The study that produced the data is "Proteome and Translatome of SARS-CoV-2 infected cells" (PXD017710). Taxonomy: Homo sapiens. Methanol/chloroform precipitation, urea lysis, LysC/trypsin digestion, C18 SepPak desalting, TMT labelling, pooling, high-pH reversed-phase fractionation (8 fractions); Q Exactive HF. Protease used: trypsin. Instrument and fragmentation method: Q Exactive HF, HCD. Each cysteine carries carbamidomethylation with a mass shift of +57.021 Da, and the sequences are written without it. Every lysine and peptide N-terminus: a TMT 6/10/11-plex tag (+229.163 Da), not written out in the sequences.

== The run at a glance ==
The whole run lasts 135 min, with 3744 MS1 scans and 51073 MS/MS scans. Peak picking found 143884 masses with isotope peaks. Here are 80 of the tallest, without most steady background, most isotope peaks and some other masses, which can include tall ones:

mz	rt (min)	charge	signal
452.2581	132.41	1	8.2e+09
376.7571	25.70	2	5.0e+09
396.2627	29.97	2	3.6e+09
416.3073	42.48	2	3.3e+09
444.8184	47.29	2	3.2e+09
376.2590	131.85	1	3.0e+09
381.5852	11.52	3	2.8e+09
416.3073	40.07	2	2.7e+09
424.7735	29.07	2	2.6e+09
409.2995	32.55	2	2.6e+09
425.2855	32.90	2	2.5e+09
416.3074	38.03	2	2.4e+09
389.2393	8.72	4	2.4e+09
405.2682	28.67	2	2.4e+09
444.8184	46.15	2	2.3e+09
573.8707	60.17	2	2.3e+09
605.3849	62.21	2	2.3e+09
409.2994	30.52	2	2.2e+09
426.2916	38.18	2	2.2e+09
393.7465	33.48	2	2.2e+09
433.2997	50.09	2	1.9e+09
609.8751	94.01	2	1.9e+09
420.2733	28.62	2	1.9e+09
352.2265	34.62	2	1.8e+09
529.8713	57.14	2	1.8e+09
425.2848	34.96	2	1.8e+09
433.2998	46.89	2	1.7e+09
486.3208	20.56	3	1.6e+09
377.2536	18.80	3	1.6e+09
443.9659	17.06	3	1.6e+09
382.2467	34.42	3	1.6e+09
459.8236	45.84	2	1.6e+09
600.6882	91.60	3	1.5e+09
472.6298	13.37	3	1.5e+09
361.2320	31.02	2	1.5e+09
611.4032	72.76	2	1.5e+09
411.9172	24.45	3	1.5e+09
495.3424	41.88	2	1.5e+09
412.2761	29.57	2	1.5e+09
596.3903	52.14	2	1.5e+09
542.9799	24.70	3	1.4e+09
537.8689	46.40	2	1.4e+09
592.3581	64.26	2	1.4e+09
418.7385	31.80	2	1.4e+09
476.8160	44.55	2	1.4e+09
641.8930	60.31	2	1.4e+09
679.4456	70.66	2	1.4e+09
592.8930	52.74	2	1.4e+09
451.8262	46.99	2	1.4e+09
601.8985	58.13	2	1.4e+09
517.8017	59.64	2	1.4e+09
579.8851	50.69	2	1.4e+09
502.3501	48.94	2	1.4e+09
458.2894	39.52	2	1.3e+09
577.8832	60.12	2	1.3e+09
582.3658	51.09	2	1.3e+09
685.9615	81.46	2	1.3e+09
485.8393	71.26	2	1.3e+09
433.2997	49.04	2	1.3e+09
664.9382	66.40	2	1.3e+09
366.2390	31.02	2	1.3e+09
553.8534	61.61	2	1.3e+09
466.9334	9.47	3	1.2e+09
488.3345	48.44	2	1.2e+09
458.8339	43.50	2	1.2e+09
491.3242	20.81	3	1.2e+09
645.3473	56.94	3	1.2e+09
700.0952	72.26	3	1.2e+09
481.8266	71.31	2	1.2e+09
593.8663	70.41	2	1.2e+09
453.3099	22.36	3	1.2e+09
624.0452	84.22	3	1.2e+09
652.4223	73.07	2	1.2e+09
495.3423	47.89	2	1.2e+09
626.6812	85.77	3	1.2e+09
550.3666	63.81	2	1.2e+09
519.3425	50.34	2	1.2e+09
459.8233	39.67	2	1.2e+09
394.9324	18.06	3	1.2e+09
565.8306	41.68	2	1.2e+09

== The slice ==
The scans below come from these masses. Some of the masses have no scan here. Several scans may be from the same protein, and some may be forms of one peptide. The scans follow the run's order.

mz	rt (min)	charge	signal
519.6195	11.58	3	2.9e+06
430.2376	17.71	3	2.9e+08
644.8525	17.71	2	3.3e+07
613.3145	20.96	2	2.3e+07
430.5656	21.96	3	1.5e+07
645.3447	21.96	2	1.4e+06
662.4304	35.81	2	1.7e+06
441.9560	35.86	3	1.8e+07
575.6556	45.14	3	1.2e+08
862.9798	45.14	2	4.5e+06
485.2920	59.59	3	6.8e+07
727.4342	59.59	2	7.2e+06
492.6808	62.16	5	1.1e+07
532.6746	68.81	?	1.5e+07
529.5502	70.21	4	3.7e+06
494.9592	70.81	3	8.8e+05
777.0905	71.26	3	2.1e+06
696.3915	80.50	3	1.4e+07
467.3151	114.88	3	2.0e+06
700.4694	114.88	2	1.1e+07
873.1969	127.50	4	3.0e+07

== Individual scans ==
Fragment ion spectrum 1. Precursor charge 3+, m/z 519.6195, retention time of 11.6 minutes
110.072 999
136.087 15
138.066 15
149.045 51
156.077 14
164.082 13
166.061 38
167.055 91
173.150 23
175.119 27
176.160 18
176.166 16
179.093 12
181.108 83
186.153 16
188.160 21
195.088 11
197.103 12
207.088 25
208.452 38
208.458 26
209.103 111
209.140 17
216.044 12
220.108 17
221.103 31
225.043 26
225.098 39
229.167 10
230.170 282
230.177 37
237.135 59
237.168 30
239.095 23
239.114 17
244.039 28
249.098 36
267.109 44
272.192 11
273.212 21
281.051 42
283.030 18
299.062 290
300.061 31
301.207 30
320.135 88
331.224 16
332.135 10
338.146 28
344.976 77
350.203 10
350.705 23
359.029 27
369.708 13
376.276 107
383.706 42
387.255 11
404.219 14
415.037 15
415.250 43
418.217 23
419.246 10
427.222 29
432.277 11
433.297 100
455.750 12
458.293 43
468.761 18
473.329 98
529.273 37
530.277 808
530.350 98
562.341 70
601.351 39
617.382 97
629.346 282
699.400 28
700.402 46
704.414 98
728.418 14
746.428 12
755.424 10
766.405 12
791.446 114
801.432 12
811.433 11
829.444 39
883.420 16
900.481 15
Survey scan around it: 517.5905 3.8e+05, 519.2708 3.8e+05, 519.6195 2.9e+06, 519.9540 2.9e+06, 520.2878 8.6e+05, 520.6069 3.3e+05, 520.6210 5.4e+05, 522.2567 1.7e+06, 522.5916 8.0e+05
Peak labels:
376.276,y1 +K
473.329,y2 +P
237.168,y2++
530.350,y3 +G
617.382,y4 +S
704.414,y5 +S
791.446,y6 +S
301.207,b1 +A
415.250,b2 +N
530.277,b3 +D
629.346,b4 +V
766.405,b5 +H
383.706,b5++
427.222,b6++ +S
455.750,y7-H2O++
418.217,b6-H2O++
273.212,a1
387.255,a2
601.351,a4
197.103,int(HS-CO)
207.088,int(HS-H2O)
209.140,int(VH-CO)
225.098,int(HS)
237.135,int(VH)
110.072,imm(H)
230.170,tag ion
Proposed peptide: ANDVHSSSGPK (confidence 99%)

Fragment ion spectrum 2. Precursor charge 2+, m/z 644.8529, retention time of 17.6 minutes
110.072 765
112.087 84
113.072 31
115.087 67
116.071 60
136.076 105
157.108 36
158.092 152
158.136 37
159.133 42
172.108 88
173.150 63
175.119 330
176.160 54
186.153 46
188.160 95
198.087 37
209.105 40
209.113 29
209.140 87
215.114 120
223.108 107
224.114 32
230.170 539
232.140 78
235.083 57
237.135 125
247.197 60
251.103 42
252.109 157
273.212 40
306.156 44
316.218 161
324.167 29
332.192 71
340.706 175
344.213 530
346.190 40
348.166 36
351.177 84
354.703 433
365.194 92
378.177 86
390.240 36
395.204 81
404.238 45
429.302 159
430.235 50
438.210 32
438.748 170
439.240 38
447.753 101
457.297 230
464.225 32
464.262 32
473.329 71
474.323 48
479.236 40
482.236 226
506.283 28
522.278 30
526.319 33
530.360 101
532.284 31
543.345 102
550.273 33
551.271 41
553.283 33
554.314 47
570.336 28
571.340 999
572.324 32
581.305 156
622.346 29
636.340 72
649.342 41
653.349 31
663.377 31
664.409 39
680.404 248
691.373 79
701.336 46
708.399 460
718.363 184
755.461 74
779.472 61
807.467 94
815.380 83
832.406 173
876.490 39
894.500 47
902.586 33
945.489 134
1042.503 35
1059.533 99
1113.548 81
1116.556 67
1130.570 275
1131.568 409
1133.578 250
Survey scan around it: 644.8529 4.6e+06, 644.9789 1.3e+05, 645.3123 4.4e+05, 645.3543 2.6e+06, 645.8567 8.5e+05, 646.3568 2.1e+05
Peak labels:
175.119,y1 +R
232.140,y2 +G
395.204,y3 +Y
482.236,y4 +S
581.305,y5 +V
718.363,y6 +H
832.406,y7 +N
945.489,y8 +L
344.213,b1 +N
457.297,b2 +L
571.340,b3 +N
708.399,b4 +H
354.703,b4++
807.467,b5 +V
404.238,b5++
894.500,b6 +S
447.753,b6++
157.108,y1-H2O
158.092,y1-NH3
215.114,y2-NH3
378.177,y3-NH3
464.225,y4-H2O
701.336,y6-NH3
815.380,y7-NH3
554.314,b3-NH3
691.373,b4-NH3
346.190,b4-NH3++
876.490,b6-H2O
438.748,b6-H2O++
439.240,b6-NH3++
316.218,a1
429.302,a2
543.345,a3
680.404,a4
779.472,a5
636.340,prec-NH3++
209.140,int(HV-CO)
223.108,int(SY-CO)
224.114,int(NH-CO)
237.135,int(HV)
251.103,int(SY)
252.109,int(NH)
306.156,int(HVS-H2O)
324.167,int(HVS)
351.177,int(NHV)
365.194,int(LNH)
438.210,int(NHVS)
464.262,int(LNHV)
110.072,imm(H)
112.087,imm(R-NH3)
136.076,imm(Y)
230.170,tag ion
Proposed peptide: NLNHVSYGR (confidence 99%)

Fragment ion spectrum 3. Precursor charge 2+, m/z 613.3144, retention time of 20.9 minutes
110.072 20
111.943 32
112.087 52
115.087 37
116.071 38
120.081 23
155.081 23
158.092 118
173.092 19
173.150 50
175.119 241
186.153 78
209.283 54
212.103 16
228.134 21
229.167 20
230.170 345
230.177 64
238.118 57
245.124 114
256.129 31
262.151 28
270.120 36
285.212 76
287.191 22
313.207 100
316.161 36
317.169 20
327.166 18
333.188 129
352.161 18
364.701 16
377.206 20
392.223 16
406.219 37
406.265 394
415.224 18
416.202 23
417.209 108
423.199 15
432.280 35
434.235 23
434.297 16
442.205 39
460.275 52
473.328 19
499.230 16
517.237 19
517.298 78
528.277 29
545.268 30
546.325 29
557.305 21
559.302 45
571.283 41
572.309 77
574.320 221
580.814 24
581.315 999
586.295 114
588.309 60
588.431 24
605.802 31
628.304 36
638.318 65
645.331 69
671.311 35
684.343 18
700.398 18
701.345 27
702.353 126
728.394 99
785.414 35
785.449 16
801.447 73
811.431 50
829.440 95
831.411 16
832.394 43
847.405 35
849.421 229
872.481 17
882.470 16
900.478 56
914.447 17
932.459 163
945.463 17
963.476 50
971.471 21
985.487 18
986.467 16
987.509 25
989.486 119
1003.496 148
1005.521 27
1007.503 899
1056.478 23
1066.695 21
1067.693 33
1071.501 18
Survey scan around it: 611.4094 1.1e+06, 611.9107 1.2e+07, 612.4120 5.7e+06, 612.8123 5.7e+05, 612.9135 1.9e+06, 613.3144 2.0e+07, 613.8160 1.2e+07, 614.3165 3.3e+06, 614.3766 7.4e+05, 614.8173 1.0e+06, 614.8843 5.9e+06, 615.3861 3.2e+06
Peak labels:
175.119,y1 +R
262.151,y2 +S
333.188,y3 +A
434.235,y4 +T
588.309,y6 +PG
645.331,y7 +G
702.353,y8 +G
849.421,y9 +F
377.206,b1 +M(ox)
638.318,b4 +FGG
158.092,y1-NH3
245.124,y2-NH3
316.161,y3-NH3
417.209,y4-NH3
571.283,y6-NH3
628.304,y7-NH3
684.343,y8-H2O
831.411,y9-H2O
832.394,y9-NH3
460.275,b2-CH4SO
517.298,b3-CH4SO
574.320,b4-CH4SO
728.394,b6-CH4SO
829.440,b7-CH4SO
900.478,b8-CH4SO
987.509,b9-CH4SO
581.315,prec-CH4SO++
212.103,int(GGP)
238.118,int(PGT-H2O)
256.129,int(PGT)
327.166,int(PGTA)
112.087,imm(R-NH3)
120.081,imm(F)
230.170,tag ion
Proposed peptide: M(ox)FGGPGTASR (confidence 99%)

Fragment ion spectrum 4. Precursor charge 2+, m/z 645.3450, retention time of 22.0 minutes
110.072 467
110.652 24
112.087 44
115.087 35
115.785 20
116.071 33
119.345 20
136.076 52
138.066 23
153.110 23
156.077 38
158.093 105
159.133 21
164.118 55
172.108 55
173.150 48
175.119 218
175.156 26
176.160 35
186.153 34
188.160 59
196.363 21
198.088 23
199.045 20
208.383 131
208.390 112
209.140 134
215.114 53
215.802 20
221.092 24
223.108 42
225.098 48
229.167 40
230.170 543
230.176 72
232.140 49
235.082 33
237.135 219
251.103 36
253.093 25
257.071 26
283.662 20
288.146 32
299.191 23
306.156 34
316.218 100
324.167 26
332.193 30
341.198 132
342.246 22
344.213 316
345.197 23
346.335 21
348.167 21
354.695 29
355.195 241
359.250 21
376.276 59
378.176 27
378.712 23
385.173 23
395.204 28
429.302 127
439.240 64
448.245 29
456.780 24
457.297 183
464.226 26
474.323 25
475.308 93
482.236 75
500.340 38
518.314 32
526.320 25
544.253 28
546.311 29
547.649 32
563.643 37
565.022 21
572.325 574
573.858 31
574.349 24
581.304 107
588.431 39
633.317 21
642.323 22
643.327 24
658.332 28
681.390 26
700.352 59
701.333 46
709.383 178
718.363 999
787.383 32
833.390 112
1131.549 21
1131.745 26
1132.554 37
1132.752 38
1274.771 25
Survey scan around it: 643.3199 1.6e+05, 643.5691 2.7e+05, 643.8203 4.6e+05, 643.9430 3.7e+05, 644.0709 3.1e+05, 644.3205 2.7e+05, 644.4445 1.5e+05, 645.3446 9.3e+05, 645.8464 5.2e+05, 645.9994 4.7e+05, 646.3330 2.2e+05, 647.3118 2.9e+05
Compared with scan 2, this peptide measures about 0.98 Da heavier. Recurring here: scan 2's b1, b2, y1, y2, y3, y4, y5 and y6. Moved by the same mass, divided by the ion's charge: that scan's b3 to 572.325, b4 to 709.383, b4++ to 355.195, b6++ to 448.245, y7 to 833.390.
Peak labels:
175.119,y1 +R
232.140,y2 +G
395.204,y3 +Y
482.236,y4 +S
581.304,y5 +V
718.363,y6 +H
833.390,y7 +N(deam)
344.213,b1 +N
457.297,b2 +L
572.325,b3 +N(deam)
709.383,b4 +H
355.195,b4++
448.245,b6++ +VS
158.093,y1-NH3
215.114,y2-NH3
378.176,y3-NH3
464.226,y4-H2O
700.352,y6-H2O
701.333,y6-NH3
439.240,b6-H2O++
316.218,a1
429.302,a2
681.390,a4
209.140,int(HV-CO)
221.092,int(YG)
223.108,int(SY-CO)
225.098,int(N(deam)H-CO)
237.135,int(HV)
251.103,int(SY)
253.093,int(N(deam)H)
306.156,int(HVS-H2O)
324.167,int(HVS)
110.072,imm(H)
112.087,imm(R-NH3)
136.076,imm(Y)
230.170,tag ion
Proposed peptide: NLN(deam)HVSYGR (confidence 99%)

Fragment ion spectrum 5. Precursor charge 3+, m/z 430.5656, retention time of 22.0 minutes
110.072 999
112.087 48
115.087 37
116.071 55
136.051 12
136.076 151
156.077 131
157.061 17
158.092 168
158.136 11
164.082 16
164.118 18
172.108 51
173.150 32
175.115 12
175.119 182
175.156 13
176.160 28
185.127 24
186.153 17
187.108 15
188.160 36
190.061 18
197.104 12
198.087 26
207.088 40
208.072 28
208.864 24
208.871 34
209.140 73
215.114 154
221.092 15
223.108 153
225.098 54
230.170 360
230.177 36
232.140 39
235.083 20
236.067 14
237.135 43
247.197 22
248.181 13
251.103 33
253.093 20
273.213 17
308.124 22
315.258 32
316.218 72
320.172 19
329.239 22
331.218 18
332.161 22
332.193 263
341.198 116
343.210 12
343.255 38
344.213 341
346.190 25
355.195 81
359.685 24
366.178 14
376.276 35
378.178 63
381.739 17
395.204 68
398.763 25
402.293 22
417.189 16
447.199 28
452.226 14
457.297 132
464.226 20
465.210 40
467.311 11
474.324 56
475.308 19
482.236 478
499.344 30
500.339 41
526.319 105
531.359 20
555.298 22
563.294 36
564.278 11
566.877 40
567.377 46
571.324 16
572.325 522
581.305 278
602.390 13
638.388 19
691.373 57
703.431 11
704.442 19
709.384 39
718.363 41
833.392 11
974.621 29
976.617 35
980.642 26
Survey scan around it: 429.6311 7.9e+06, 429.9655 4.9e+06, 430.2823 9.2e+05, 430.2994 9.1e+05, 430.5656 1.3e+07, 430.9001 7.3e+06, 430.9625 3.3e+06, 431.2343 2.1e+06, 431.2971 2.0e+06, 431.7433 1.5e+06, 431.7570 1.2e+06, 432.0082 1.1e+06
The same neutral mass as scan 4, in a different charge state and at about the same time. The peaks in common include that scan's b4++, y1, y2, y3, y4, y5, y6 and y7.
Peak labels:
175.119,y1 +R
232.140,y2 +G
395.204,y3 +Y
482.236,y4 +S
581.305,y5 +V
718.363,y6 +H
359.685,y6++
833.392,y7 +N(deam)
344.213,b1 +N
457.297,b2 +L
572.325,b3 +N(deam)
709.384,b4 +H
355.195,b4++
158.092,y1-NH3
215.114,y2-NH3
378.178,y3-NH3
464.226,y4-H2O
465.210,y4-NH3
563.294,y5-H2O
564.278,y5-NH3
555.298,b3-NH3
691.373,b4-H2O
346.190,b4-H2O++
316.218,a1
187.108,int(VS)
209.140,int(HV-CO)
221.092,int(YG)
223.108,int(SY-CO)
225.098,int(N(deam)H-CO)
237.135,int(HV)
251.103,int(SY)
253.093,int(N(deam)H)
308.124,int(SYG)
366.178,int(LN(deam)H)
110.072,imm(H)
112.087,imm(R-NH3)
136.076,imm(Y)
230.170,tag ion
Proposed peptide: NLN(deam)HVSYGR (confidence 99%)

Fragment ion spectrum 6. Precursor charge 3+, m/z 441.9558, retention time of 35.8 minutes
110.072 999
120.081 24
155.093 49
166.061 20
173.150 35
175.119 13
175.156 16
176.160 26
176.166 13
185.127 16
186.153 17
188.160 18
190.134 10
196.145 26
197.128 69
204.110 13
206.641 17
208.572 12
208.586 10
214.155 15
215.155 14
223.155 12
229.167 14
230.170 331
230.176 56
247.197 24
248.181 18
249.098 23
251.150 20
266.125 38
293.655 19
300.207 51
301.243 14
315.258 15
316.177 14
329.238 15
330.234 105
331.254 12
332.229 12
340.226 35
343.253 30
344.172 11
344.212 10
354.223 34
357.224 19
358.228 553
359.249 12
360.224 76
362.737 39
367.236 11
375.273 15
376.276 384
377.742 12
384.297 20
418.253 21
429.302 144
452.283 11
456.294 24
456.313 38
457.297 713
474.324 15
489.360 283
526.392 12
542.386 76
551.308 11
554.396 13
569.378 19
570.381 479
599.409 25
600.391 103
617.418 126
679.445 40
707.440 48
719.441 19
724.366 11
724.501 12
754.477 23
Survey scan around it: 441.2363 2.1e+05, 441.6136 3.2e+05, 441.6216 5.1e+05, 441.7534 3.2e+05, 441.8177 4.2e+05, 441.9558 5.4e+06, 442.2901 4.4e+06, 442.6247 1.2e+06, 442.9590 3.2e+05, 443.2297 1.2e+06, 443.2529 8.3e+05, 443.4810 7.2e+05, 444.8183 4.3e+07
Peak labels:
376.276,y1 +K
489.360,y2 +L
617.418,y3 +Q
754.477,y4 +H
377.742,y4++
358.228,b1 +Q
457.297,b2 +V
570.381,b3 +L
707.440,b4 +H
354.223,b4++
418.253,b5++ +Q
359.249,y1-NH3
599.409,y3-H2O
600.391,y3-NH3
330.234,a1
429.302,a2
542.386,a3
679.445,a4
223.155,int(LH-CO)
251.150,int(LH)
266.125,int(HQ)
110.072,imm(H)
230.170,tag ion
Proposed peptide: QVLHQLK (confidence 99%)

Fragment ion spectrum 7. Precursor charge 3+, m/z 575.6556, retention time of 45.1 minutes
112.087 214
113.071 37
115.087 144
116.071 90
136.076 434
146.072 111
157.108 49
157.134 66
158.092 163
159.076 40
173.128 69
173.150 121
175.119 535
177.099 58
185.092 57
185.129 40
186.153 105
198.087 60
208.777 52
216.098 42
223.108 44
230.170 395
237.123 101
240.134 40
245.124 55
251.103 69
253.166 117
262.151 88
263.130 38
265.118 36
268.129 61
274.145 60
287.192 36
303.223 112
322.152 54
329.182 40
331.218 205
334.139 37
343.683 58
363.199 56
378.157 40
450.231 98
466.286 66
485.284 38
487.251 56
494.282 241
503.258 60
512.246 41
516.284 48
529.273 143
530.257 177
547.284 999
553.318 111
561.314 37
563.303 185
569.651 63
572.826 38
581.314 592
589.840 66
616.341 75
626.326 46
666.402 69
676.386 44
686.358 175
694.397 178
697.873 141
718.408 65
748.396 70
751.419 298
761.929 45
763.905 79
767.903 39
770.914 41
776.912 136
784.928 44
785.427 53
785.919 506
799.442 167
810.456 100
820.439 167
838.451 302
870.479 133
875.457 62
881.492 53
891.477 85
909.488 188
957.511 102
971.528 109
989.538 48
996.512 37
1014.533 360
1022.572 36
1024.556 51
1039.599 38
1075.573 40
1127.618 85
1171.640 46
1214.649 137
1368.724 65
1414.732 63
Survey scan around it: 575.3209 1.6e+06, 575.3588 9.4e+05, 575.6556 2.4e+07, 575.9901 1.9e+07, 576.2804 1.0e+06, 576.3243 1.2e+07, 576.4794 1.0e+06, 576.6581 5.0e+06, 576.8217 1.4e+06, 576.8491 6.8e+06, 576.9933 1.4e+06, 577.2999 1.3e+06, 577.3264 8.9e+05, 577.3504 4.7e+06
Peak labels:
175.119,y1 +R
262.151,y2 +S
363.199,y3 +T
450.231,y4 +S
547.284,y5 +P
274.145,y5++
516.284,y10++
572.826,y11++ +L
616.341,y12++ +S
697.873,y13++ +Y
331.218,b1 +T
494.282,b2 +Y
581.314,b3 +S
694.397,b4 +L
751.419,b5 +G
838.451,b6 +S
909.488,b7 +A
1022.572,b8 +L
589.840,b9++ +R
157.108,y1-H2O
158.092,y1-NH3
245.124,y2-NH3
529.273,y5-H2O
530.257,y5-NH3
686.358,y6-NH3
343.683,y6-NH3++
799.442,y7-NH3
870.479,y8-NH3
957.511,y9-NH3
1014.533,y10-NH3
1127.618,y11-NH3
1214.649,y12-NH3
563.303,b3-H2O
676.386,b4-H2O
820.439,b6-H2O
891.477,b7-H2O
303.223,a1
466.286,a2
553.318,a3
666.402,a4
810.456,a6
881.492,a7
569.651,prec-H2O+++
157.134,int(AL-CO)
159.076,int(SA)
185.092,int(PS)
185.129,int(AL)
198.087,int(GSA-H2O)
216.098,int(GSA)
223.108,int(YS-CO)
251.103,int(YS)
329.182,int(LGSA)
112.087,imm(R-NH3)
136.076,imm(Y)
230.170,tag ion
Proposed peptide: TYSLGSALRPSTSR (confidence 99%)

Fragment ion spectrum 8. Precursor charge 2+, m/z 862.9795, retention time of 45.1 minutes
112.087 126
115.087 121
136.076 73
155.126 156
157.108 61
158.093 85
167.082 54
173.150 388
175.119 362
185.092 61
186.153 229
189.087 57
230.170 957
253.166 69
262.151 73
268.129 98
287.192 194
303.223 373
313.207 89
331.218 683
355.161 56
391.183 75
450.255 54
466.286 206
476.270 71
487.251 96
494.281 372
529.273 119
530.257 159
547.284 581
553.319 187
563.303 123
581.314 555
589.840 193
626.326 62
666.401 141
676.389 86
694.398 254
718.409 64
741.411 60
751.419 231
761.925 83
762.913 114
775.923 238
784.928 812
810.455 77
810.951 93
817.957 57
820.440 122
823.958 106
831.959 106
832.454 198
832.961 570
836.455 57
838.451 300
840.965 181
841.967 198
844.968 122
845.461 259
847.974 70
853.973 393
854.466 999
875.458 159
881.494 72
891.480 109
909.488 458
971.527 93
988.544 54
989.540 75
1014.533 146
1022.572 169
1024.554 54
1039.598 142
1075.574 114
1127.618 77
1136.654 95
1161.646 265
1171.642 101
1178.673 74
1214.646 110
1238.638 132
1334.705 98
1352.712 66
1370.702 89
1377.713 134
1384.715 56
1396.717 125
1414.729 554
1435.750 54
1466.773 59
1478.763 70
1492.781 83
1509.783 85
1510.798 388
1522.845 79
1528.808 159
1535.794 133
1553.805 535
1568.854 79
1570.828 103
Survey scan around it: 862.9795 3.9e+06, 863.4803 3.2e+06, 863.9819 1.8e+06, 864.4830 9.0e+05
Same neutral mass as scan 7, in a different charge state and at about the same time. Recurring here: scan 7's b5, b6, b7, b8, b9++, y1, y2 and y5.
Peak labels:
175.119,y1 +R
262.151,y2 +S
547.284,y5 +PST
331.218,b1 +T
494.281,b2 +Y
581.314,b3 +S
694.398,b4 +L
751.419,b5 +G
838.451,b6 +S
909.488,b7 +A
1022.572,b8 +L
1178.673,b9 +R
589.840,b9++
775.923,b13++
157.108,y1-H2O
158.093,y1-NH3
529.273,y5-H2O
530.257,y5-NH3
1014.533,y10-NH3
1127.618,y11-NH3
1214.646,y12-NH3
1377.713,y13-NH3
476.270,b2-H2O
563.303,b3-H2O
676.389,b4-H2O
820.440,b6-H2O
891.480,b7-H2O
1161.646,b9-NH3
303.223,a1
466.286,a2
553.319,a3
666.401,a4
810.455,a6
881.494,a7
853.973,prec-H2O++
854.466,prec-NH3++
167.082,int(PS-H2O)
185.092,int(PS)
189.087,int(ST)
112.087,imm(R-NH3)
136.076,imm(Y)
230.170,tag ion
Proposed peptide: TYSLGSALRPSTSR (confidence 99%)

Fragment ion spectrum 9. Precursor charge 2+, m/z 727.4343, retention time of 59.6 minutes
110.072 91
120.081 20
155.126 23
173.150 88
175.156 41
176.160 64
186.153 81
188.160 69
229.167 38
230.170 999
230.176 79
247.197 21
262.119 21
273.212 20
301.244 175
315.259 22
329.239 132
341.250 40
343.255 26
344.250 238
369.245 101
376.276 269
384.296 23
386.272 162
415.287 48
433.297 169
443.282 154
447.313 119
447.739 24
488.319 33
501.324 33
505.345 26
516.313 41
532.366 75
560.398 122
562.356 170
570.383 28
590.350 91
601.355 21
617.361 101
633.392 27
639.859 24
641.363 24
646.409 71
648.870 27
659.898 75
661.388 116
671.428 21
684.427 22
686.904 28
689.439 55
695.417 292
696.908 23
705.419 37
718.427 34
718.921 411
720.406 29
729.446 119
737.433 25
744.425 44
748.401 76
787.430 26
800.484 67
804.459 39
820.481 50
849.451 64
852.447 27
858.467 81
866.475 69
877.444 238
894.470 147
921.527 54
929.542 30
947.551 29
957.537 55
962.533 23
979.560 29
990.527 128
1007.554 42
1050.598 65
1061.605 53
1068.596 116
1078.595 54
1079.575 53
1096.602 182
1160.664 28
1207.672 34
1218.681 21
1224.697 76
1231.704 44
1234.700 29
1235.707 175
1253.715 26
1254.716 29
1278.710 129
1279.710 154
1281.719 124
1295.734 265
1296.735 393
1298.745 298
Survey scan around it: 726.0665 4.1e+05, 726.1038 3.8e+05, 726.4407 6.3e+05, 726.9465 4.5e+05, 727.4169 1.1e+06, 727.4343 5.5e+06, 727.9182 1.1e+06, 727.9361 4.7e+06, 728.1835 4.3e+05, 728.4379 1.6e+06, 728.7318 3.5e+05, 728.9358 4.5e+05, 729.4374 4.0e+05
Peak labels:
376.276,y1 +K
447.313,y2 +A
560.398,y3 +L
689.439,y4 +E
820.481,y5 +M
921.527,y6 +T
1068.596,y7 +F
386.272,b1 +R
894.470,b5
447.739,b5++
1007.554,b6 +L
1078.595,b7 +A
671.428,y4-H2O
516.313,b2-NH3
617.361,b3-NH3
748.401,b4-NH3
877.444,b5-NH3
990.527,b6-NH3
505.345,a2
866.475,a5
979.560,a6
1050.598,a7
718.427,prec-H2O++
718.921,prec-NH3++
120.081,imm(F)
230.170,tag ion
Proposed peptide: RFTMELAK (confidence 99%)
Further peaks fit a co-eluting peptide: VNFAM(ox)NVGK/2 at m/z 727.42, with y2 433.297, b2 443.282, y3 532.366, b3 590.350, y4 646.409, b4 661.388

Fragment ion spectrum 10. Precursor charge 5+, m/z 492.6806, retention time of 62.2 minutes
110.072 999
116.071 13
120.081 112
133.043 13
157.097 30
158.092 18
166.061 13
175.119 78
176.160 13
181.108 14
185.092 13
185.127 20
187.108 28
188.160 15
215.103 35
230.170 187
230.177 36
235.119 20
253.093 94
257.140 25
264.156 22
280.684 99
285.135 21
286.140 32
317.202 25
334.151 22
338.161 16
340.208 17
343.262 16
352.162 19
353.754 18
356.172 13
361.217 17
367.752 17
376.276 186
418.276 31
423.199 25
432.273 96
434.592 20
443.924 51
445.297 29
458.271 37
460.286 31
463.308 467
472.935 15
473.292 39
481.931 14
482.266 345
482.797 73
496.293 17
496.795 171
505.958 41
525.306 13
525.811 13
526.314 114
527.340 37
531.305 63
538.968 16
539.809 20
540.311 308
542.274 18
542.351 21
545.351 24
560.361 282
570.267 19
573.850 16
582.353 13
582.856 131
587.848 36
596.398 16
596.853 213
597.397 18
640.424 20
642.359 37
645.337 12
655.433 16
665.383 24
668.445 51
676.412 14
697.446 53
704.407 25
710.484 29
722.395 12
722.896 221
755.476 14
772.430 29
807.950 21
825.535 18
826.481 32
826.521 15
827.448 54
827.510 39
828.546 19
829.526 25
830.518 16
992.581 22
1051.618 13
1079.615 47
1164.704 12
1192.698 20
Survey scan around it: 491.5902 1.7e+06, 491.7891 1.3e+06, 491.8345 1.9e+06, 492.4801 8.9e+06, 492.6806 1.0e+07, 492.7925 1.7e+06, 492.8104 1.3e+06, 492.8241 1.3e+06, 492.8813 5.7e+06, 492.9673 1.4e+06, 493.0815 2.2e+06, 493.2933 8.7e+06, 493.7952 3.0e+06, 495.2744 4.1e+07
Peak labels:
376.276,y1 +K
463.308,y2 +S
560.361,y3 +P
280.684,y3++
458.271,y6++ +AFH
367.752,b2++ +KF
432.273,b3++ +E
992.581,b4 +E
496.795,b4++
1079.615,b5 +S
540.311,b5++
1192.698,b6 +I
596.853,b6++
665.383,b7++ +H
443.924,b7+++
722.896,b8++ +D
482.266,b8+++
772.430,b9++ +V
807.950,b10++ +A
538.968,b10+++
445.297,y2-H2O
542.351,y3-H2O
340.208,y4-H2O++
826.481,y5-H2O
531.305,b5-H2O++
587.848,b6-H2O++
1051.618,a5
1164.704,a6
157.097,int(PS-CO)
185.092,int(PS)
187.108,int(DV-CO)
215.103,int(DV)
235.119,int(HP)
253.093,int(HD)
257.140,int(FH-CO)
285.135,int(FH)
286.140,int(DVA)
352.162,int(HDV)
356.172,int(AFH)
423.199,int(HDVA)
110.072,imm(H)
120.081,imm(F)
230.170,tag ion
Proposed peptide: KFEESIHDVAFHPSK isolated at M+1 (confidence 99%)

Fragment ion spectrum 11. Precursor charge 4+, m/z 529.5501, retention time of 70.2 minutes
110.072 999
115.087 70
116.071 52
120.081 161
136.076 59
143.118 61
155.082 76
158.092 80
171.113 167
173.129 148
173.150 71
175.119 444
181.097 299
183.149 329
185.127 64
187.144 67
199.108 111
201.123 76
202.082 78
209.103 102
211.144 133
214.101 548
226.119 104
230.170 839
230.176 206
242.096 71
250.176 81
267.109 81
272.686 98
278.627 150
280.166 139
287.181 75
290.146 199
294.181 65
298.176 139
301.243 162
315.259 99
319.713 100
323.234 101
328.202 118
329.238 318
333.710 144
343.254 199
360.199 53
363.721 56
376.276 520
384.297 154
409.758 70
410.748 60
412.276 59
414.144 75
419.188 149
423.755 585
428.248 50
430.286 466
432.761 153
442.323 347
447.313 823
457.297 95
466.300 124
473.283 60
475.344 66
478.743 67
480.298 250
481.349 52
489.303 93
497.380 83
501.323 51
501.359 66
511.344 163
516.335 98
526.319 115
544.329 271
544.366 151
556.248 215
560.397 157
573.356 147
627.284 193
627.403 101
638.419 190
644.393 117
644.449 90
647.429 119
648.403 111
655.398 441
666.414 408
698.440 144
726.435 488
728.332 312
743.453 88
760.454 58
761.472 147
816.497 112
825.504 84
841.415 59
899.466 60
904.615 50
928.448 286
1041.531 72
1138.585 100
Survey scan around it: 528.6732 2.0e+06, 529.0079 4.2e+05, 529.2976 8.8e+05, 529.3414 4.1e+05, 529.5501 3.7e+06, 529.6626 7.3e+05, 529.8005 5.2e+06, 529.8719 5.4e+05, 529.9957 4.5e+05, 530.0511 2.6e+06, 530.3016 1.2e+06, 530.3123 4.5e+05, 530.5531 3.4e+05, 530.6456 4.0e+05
Peak labels:
175.119,y1 +R
290.146,y2 +D
419.188,y3 +E
556.248,y4 +H
278.627,y4++
627.284,y5 +A
728.332,y6 +T
841.415,y7 +I
928.448,y8 +S
1041.531,y9 +I
1138.585,y10 +P
329.238,b1 +V
442.323,b2 +I
666.414,b4 +SH
333.710,b4++
432.761,b6++ +PT
489.303,b7++ +L
158.092,y1-NH3
511.344,b3-H2O
648.403,b4-H2O
423.755,b6-H2O++
480.298,b7-H2O++
301.243,a1
501.359,a3
638.419,a4
280.166,int(PIS-H2O)
298.176,int(PIS)
110.072,imm(H)
230.170,tag ion
Proposed peptide: VISHPTLPISITAHEDR (confidence 99%)
Further peaks fit a co-eluting peptide: LSPQAVNSIAK/3 at m/z 529.33, with y1 376.276, b2 430.286, y2 447.313, y3 560.397, y4 647.429, b4 655.398, b5 726.435, y5 761.472, b6 825.504

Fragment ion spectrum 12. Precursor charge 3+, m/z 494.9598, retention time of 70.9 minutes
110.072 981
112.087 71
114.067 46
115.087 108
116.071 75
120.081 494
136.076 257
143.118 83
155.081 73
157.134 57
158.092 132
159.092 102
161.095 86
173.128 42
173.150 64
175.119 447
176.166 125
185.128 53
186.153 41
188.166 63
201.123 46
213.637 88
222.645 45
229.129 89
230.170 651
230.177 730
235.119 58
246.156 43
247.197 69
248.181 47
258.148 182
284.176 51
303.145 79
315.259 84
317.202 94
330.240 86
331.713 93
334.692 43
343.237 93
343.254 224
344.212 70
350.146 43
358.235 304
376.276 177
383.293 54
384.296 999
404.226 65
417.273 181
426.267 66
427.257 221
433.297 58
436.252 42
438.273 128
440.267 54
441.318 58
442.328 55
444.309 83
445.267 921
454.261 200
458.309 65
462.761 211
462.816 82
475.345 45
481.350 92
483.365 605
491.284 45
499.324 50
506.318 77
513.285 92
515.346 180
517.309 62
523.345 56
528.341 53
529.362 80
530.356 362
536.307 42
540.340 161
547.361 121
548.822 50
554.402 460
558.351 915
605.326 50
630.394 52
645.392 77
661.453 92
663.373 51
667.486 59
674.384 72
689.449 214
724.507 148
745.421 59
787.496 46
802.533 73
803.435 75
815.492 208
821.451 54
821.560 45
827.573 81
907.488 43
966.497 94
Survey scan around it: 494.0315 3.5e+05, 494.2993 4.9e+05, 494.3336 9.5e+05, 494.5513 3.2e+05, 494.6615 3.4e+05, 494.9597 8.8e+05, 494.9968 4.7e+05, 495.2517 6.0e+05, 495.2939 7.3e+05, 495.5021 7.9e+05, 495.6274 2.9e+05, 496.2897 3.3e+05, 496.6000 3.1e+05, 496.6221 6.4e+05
Peak labels:
175.119,y1 +R
246.156,y2 +A
458.309,y4 +VI
674.384,y6 +DT
821.451,y7 +F
343.254,b1 +I
506.318,b2 +Y
331.713,b3++ +R
462.761,b5++ +FD
513.285,b6++ +T
158.092,y1-NH3
229.129,y2-NH3
803.435,y7-H2O
645.392,b3-NH3
907.488,b5-NH3
315.259,a1
112.087,imm(R-NH3)
120.081,imm(F)
136.076,imm(Y)
230.170,tag ion
Proposed peptide: IYRFDTVIAR (confidence 99%)

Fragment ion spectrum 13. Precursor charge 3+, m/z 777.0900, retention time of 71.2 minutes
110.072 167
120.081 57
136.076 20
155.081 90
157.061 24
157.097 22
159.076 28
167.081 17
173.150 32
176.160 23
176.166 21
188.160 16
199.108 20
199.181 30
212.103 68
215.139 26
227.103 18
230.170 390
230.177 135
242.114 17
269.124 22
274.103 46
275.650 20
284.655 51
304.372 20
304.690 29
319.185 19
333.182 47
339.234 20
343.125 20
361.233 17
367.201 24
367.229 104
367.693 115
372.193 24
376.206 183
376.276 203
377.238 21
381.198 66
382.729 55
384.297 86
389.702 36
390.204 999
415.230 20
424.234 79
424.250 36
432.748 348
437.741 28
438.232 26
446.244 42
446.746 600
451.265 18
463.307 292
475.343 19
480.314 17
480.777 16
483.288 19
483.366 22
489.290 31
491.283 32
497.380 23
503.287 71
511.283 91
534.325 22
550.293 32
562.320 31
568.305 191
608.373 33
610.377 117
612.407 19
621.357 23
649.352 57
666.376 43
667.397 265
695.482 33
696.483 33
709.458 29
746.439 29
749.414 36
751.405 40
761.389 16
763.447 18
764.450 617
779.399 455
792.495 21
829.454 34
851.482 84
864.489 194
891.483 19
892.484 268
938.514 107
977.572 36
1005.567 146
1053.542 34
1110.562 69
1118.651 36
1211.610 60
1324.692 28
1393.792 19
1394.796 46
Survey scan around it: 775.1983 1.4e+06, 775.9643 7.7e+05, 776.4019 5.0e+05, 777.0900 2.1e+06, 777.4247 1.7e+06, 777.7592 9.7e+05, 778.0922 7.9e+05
Peak labels:
376.276,y1 +K
463.307,y2 +S
610.377,y3 +F
667.397,y4 +G
764.450,y5 +P
382.729,y5++
851.482,y6 +S
938.514,y7 +S
1053.542,y8 +D
1110.562,y9 +G
1211.610,y10 +T
1324.692,y11 +L
367.229,b1 +H
424.250,b2 +G
511.283,b3 +S
568.305,b4 +G
284.655,b4++
333.182,b5++ +P
779.399,b6 +N
390.204,b6++
892.484,b7 +I
446.746,b7++
1005.567,b8 +I
503.287,b8++
1118.651,b9 +L
746.439,y5-H2O
550.293,b4-H2O
275.650,b4-H2O++
761.389,b6-H2O
381.198,b6-H2O++
437.741,b7-H2O++
438.232,b7-NH3++
339.234,a1
483.288,a3
751.405,a6
864.489,a7
977.572,a8
155.081,int(GP)
159.076,int(TG)
212.103,int(PN)
215.139,int(LT)
242.114,int(SGP)
269.124,int(GPN)
274.103,int(TGD)
110.072,imm(H)
120.081,imm(F)
230.170,tag ion
Proposed peptide: HGSGPNIILTGDSSPGFSK (confidence 99%)

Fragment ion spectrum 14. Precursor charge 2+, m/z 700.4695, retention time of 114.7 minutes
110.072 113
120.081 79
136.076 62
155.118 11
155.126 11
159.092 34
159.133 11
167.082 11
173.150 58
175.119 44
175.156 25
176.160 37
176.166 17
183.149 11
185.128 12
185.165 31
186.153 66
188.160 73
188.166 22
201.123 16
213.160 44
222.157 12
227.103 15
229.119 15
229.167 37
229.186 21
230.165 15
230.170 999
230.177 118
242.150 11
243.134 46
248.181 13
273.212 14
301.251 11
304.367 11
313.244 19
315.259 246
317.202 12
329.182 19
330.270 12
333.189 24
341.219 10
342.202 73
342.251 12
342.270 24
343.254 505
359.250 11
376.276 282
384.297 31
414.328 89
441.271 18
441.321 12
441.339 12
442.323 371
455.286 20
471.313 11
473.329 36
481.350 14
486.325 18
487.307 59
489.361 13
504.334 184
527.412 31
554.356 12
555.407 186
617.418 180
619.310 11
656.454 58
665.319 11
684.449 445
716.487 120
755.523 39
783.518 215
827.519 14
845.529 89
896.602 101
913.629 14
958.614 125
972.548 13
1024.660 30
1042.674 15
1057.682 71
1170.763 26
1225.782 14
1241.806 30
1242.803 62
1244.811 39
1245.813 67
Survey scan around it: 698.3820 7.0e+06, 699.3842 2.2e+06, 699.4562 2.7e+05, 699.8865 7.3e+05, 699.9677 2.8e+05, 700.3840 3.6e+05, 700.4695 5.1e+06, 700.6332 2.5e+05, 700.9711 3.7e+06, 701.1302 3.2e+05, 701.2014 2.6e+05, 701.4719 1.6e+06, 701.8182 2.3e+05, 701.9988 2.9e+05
Peak labels:
376.276,y1 +K
504.334,y2 +Q
617.418,y3 +L
716.487,y4 +V
845.529,y5 +E
958.614,y6 +L
1057.682,y7 +V
343.254,b1 +L
442.323,b2 +V
555.407,b3 +L
684.449,b4 +E
783.518,b5 +V
896.602,b6 +L
1024.660,b7 +Q
359.250,y1-NH3
486.325,y2-H2O
487.307,y2-NH3
827.519,y5-H2O
315.259,a1
414.328,a2
527.412,a3
656.454,a4
755.523,a5
185.165,int(VL-CO)
201.123,int(EV-CO)
213.160,int(VL)
229.119,int(EV)
242.150,int(LQ)
243.134,int(LE)
341.219,int(VLQ)
342.202,int(VLE)
441.271,int(VLEV)
455.286,int(LEVL)
230.170,tag ion
Proposed peptide: LVLEVLQK (confidence 99%)

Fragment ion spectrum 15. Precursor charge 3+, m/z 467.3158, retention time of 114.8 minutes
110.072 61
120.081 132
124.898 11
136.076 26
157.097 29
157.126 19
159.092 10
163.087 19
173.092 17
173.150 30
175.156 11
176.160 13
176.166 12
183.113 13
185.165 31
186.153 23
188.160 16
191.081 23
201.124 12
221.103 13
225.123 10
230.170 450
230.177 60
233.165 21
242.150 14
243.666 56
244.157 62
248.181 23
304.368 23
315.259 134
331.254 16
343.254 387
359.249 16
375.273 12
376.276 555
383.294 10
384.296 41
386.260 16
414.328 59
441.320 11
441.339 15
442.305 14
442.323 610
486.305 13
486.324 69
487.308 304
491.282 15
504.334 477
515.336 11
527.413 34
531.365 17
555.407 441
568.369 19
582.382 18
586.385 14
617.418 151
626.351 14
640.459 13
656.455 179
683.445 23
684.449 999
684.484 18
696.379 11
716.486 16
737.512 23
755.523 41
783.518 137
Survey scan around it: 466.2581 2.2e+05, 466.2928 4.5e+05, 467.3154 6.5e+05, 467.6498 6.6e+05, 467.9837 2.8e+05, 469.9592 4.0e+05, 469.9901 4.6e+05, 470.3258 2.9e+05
The same neutral mass as scan 14, at another charge and at about the same time. Shared peaks include that scan's b2, b3, b4, b5, y1, y2, y3 and y4.
Peak labels:
376.276,y1 +K
504.334,y2 +Q
617.418,y3 +L
716.486,y4 +V
343.254,b1 +L
442.323,b2 +V
555.407,b3 +L
684.449,b4 +E
783.518,b5 +V
359.249,y1-NH3
486.324,y2-H2O
487.308,y2-NH3
244.157,y2-NH3++
315.259,a1
414.328,a2
527.413,a3
656.455,a4
755.523,a5
242.150,int(LQ)
230.170,tag ion
Proposed peptide: LVLEVLQK (confidence 99%)

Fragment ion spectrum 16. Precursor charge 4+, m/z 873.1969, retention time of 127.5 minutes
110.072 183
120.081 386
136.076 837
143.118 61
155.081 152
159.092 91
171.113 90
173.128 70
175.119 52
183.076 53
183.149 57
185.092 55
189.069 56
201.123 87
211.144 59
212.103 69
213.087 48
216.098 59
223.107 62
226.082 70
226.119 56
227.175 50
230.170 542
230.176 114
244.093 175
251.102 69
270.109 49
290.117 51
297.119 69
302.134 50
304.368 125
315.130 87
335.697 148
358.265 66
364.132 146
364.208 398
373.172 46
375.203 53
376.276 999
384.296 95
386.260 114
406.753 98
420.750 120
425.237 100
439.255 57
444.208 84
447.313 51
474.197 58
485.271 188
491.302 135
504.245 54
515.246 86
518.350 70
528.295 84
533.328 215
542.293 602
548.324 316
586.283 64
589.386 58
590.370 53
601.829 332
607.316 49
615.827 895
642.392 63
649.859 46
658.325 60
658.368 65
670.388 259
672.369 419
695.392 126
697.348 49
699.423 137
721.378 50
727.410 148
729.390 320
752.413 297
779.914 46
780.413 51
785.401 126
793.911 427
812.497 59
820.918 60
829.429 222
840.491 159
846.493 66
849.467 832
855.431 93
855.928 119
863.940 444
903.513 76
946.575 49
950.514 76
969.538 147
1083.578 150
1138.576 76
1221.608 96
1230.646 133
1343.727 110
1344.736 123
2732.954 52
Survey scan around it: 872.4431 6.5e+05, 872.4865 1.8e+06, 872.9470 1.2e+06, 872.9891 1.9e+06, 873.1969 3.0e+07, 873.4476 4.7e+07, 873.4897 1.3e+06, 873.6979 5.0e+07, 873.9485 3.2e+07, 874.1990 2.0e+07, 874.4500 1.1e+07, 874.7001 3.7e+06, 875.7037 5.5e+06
Peak labels:
376.276,y1 +K
491.302,y2 +D
548.324,y3 +G
695.392,y4 +F
752.413,y5 +G
849.467,y6 +P
425.237,y6++
950.514,y7 +T
1138.576,y9 +GM
386.260,b2 +GV
533.328,b3 +F
670.388,b4 +H
335.697,b4++
727.410,b5 +G
364.208,b5++
840.491,b6 +I
420.750,b6++
969.538,b7 +E
485.271,b7++
1083.578,b8 +N
542.293,b8++
1230.646,b9 +F
615.827,b9++
1343.727,b10 +I
672.369,b10++
729.390,b11++ +N
793.911,b12++ +E
829.429,b13++ +A
607.316,b9-NH3++
785.401,b12-NH3++
820.918,b13-NH3++
863.940,b14-H2O++
358.265,a2
642.392,a4
812.497,a6
143.118,int(GI-CO)
155.081,int(PG)
171.113,int(GI)
173.128,int(SI-CO)
189.069,int(GM)
201.123,int(SI)
216.098,int(EN-CO)
223.107,int(SY-CO)
226.082,int(EN-H2O)
227.175,int(IL)
244.093,int(EN)
251.102,int(SY)
290.117,int(GMT)
297.119,int(NEA-H2O)
315.130,int(NEA)
375.203,int(NFI)
474.197,int(PGFGD)
504.245,int(IENF)
110.072,imm(H)
120.081,imm(F)
136.076,imm(Y)
230.170,tag ion
1344.736,b10 isotope
Proposed peptide: GVFHGIENFINEASYMSILGMTPGFGDK (confidence 99%)

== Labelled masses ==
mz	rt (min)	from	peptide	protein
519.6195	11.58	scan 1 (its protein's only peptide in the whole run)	ANDVHSSSGPK	MYO5C (rests on one peptide)
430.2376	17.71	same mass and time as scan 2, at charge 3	NLNHVSYGR	GLUD1 (or a close relative)
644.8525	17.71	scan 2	NLNHVSYGR	GLUD1 (or a close relative)
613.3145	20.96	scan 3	M(ox)FGGPGTASR	VIM
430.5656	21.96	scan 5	NLN(deam)HVSYGR	GLUD1 (or a close relative)
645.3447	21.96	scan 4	NLN(deam)HVSYGR	GLUD1 (or a close relative)
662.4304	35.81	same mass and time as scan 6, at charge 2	QVLHQLK	ZW10
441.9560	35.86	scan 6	QVLHQLK	ZW10
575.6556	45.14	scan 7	TYSLGSALRPSTSR	VIM
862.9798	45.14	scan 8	TYSLGSALRPSTSR	VIM
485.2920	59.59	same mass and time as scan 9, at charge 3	RFTMELAK	GLUD1 (or a close relative)
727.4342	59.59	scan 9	RFTMELAK	GLUD1 (or a close relative)
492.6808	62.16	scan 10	KFEESIHDVAFHPSK isolated at M+1	STRN
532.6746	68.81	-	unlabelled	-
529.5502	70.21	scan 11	VISHPTLPISITAHEDR	STRN
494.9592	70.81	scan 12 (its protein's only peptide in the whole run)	IYRFDTVIAR	PDE4DIP (or a close relative) (rests on one peptide)
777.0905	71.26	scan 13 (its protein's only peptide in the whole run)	HGSGPNIILTGDSSPGFSK	CRTC2 (rests on one peptide)
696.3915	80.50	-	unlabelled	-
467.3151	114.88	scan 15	LVLEVLQK	ZW10
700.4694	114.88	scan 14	LVLEVLQK	ZW10
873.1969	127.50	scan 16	GVFHGIENFINEASYMSILGMTPGFGDK	GLUD1

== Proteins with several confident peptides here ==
- Scans 2, 4, 5, 9 and 16: 3 peptides of Glutamate dehydrogenase 1, mitochondrial (GLUD1, P00367). These scans cover residues 204-211, 275-302 and 445-453 of its 558 residues. 2 of the peptides could also come from a close relative.
- Scans 3, 7 and 8: 2 peptides of Vimentin (VIM, P08670). These scans cover residues 14-23 and 37-50 of its 466 residues.
- Scans 6, 14 and 15: 2 peptides of Centromere/kinetochore protein zw10 homolog (ZW10, O43264). These scans cover residues 298-305 and 628-634 of its 779 residues.
- Scans 10 and 11: 2 peptides of Striatin (STRN, O43815). These scans cover residues 670-686 and 750-764 of its 780 residues.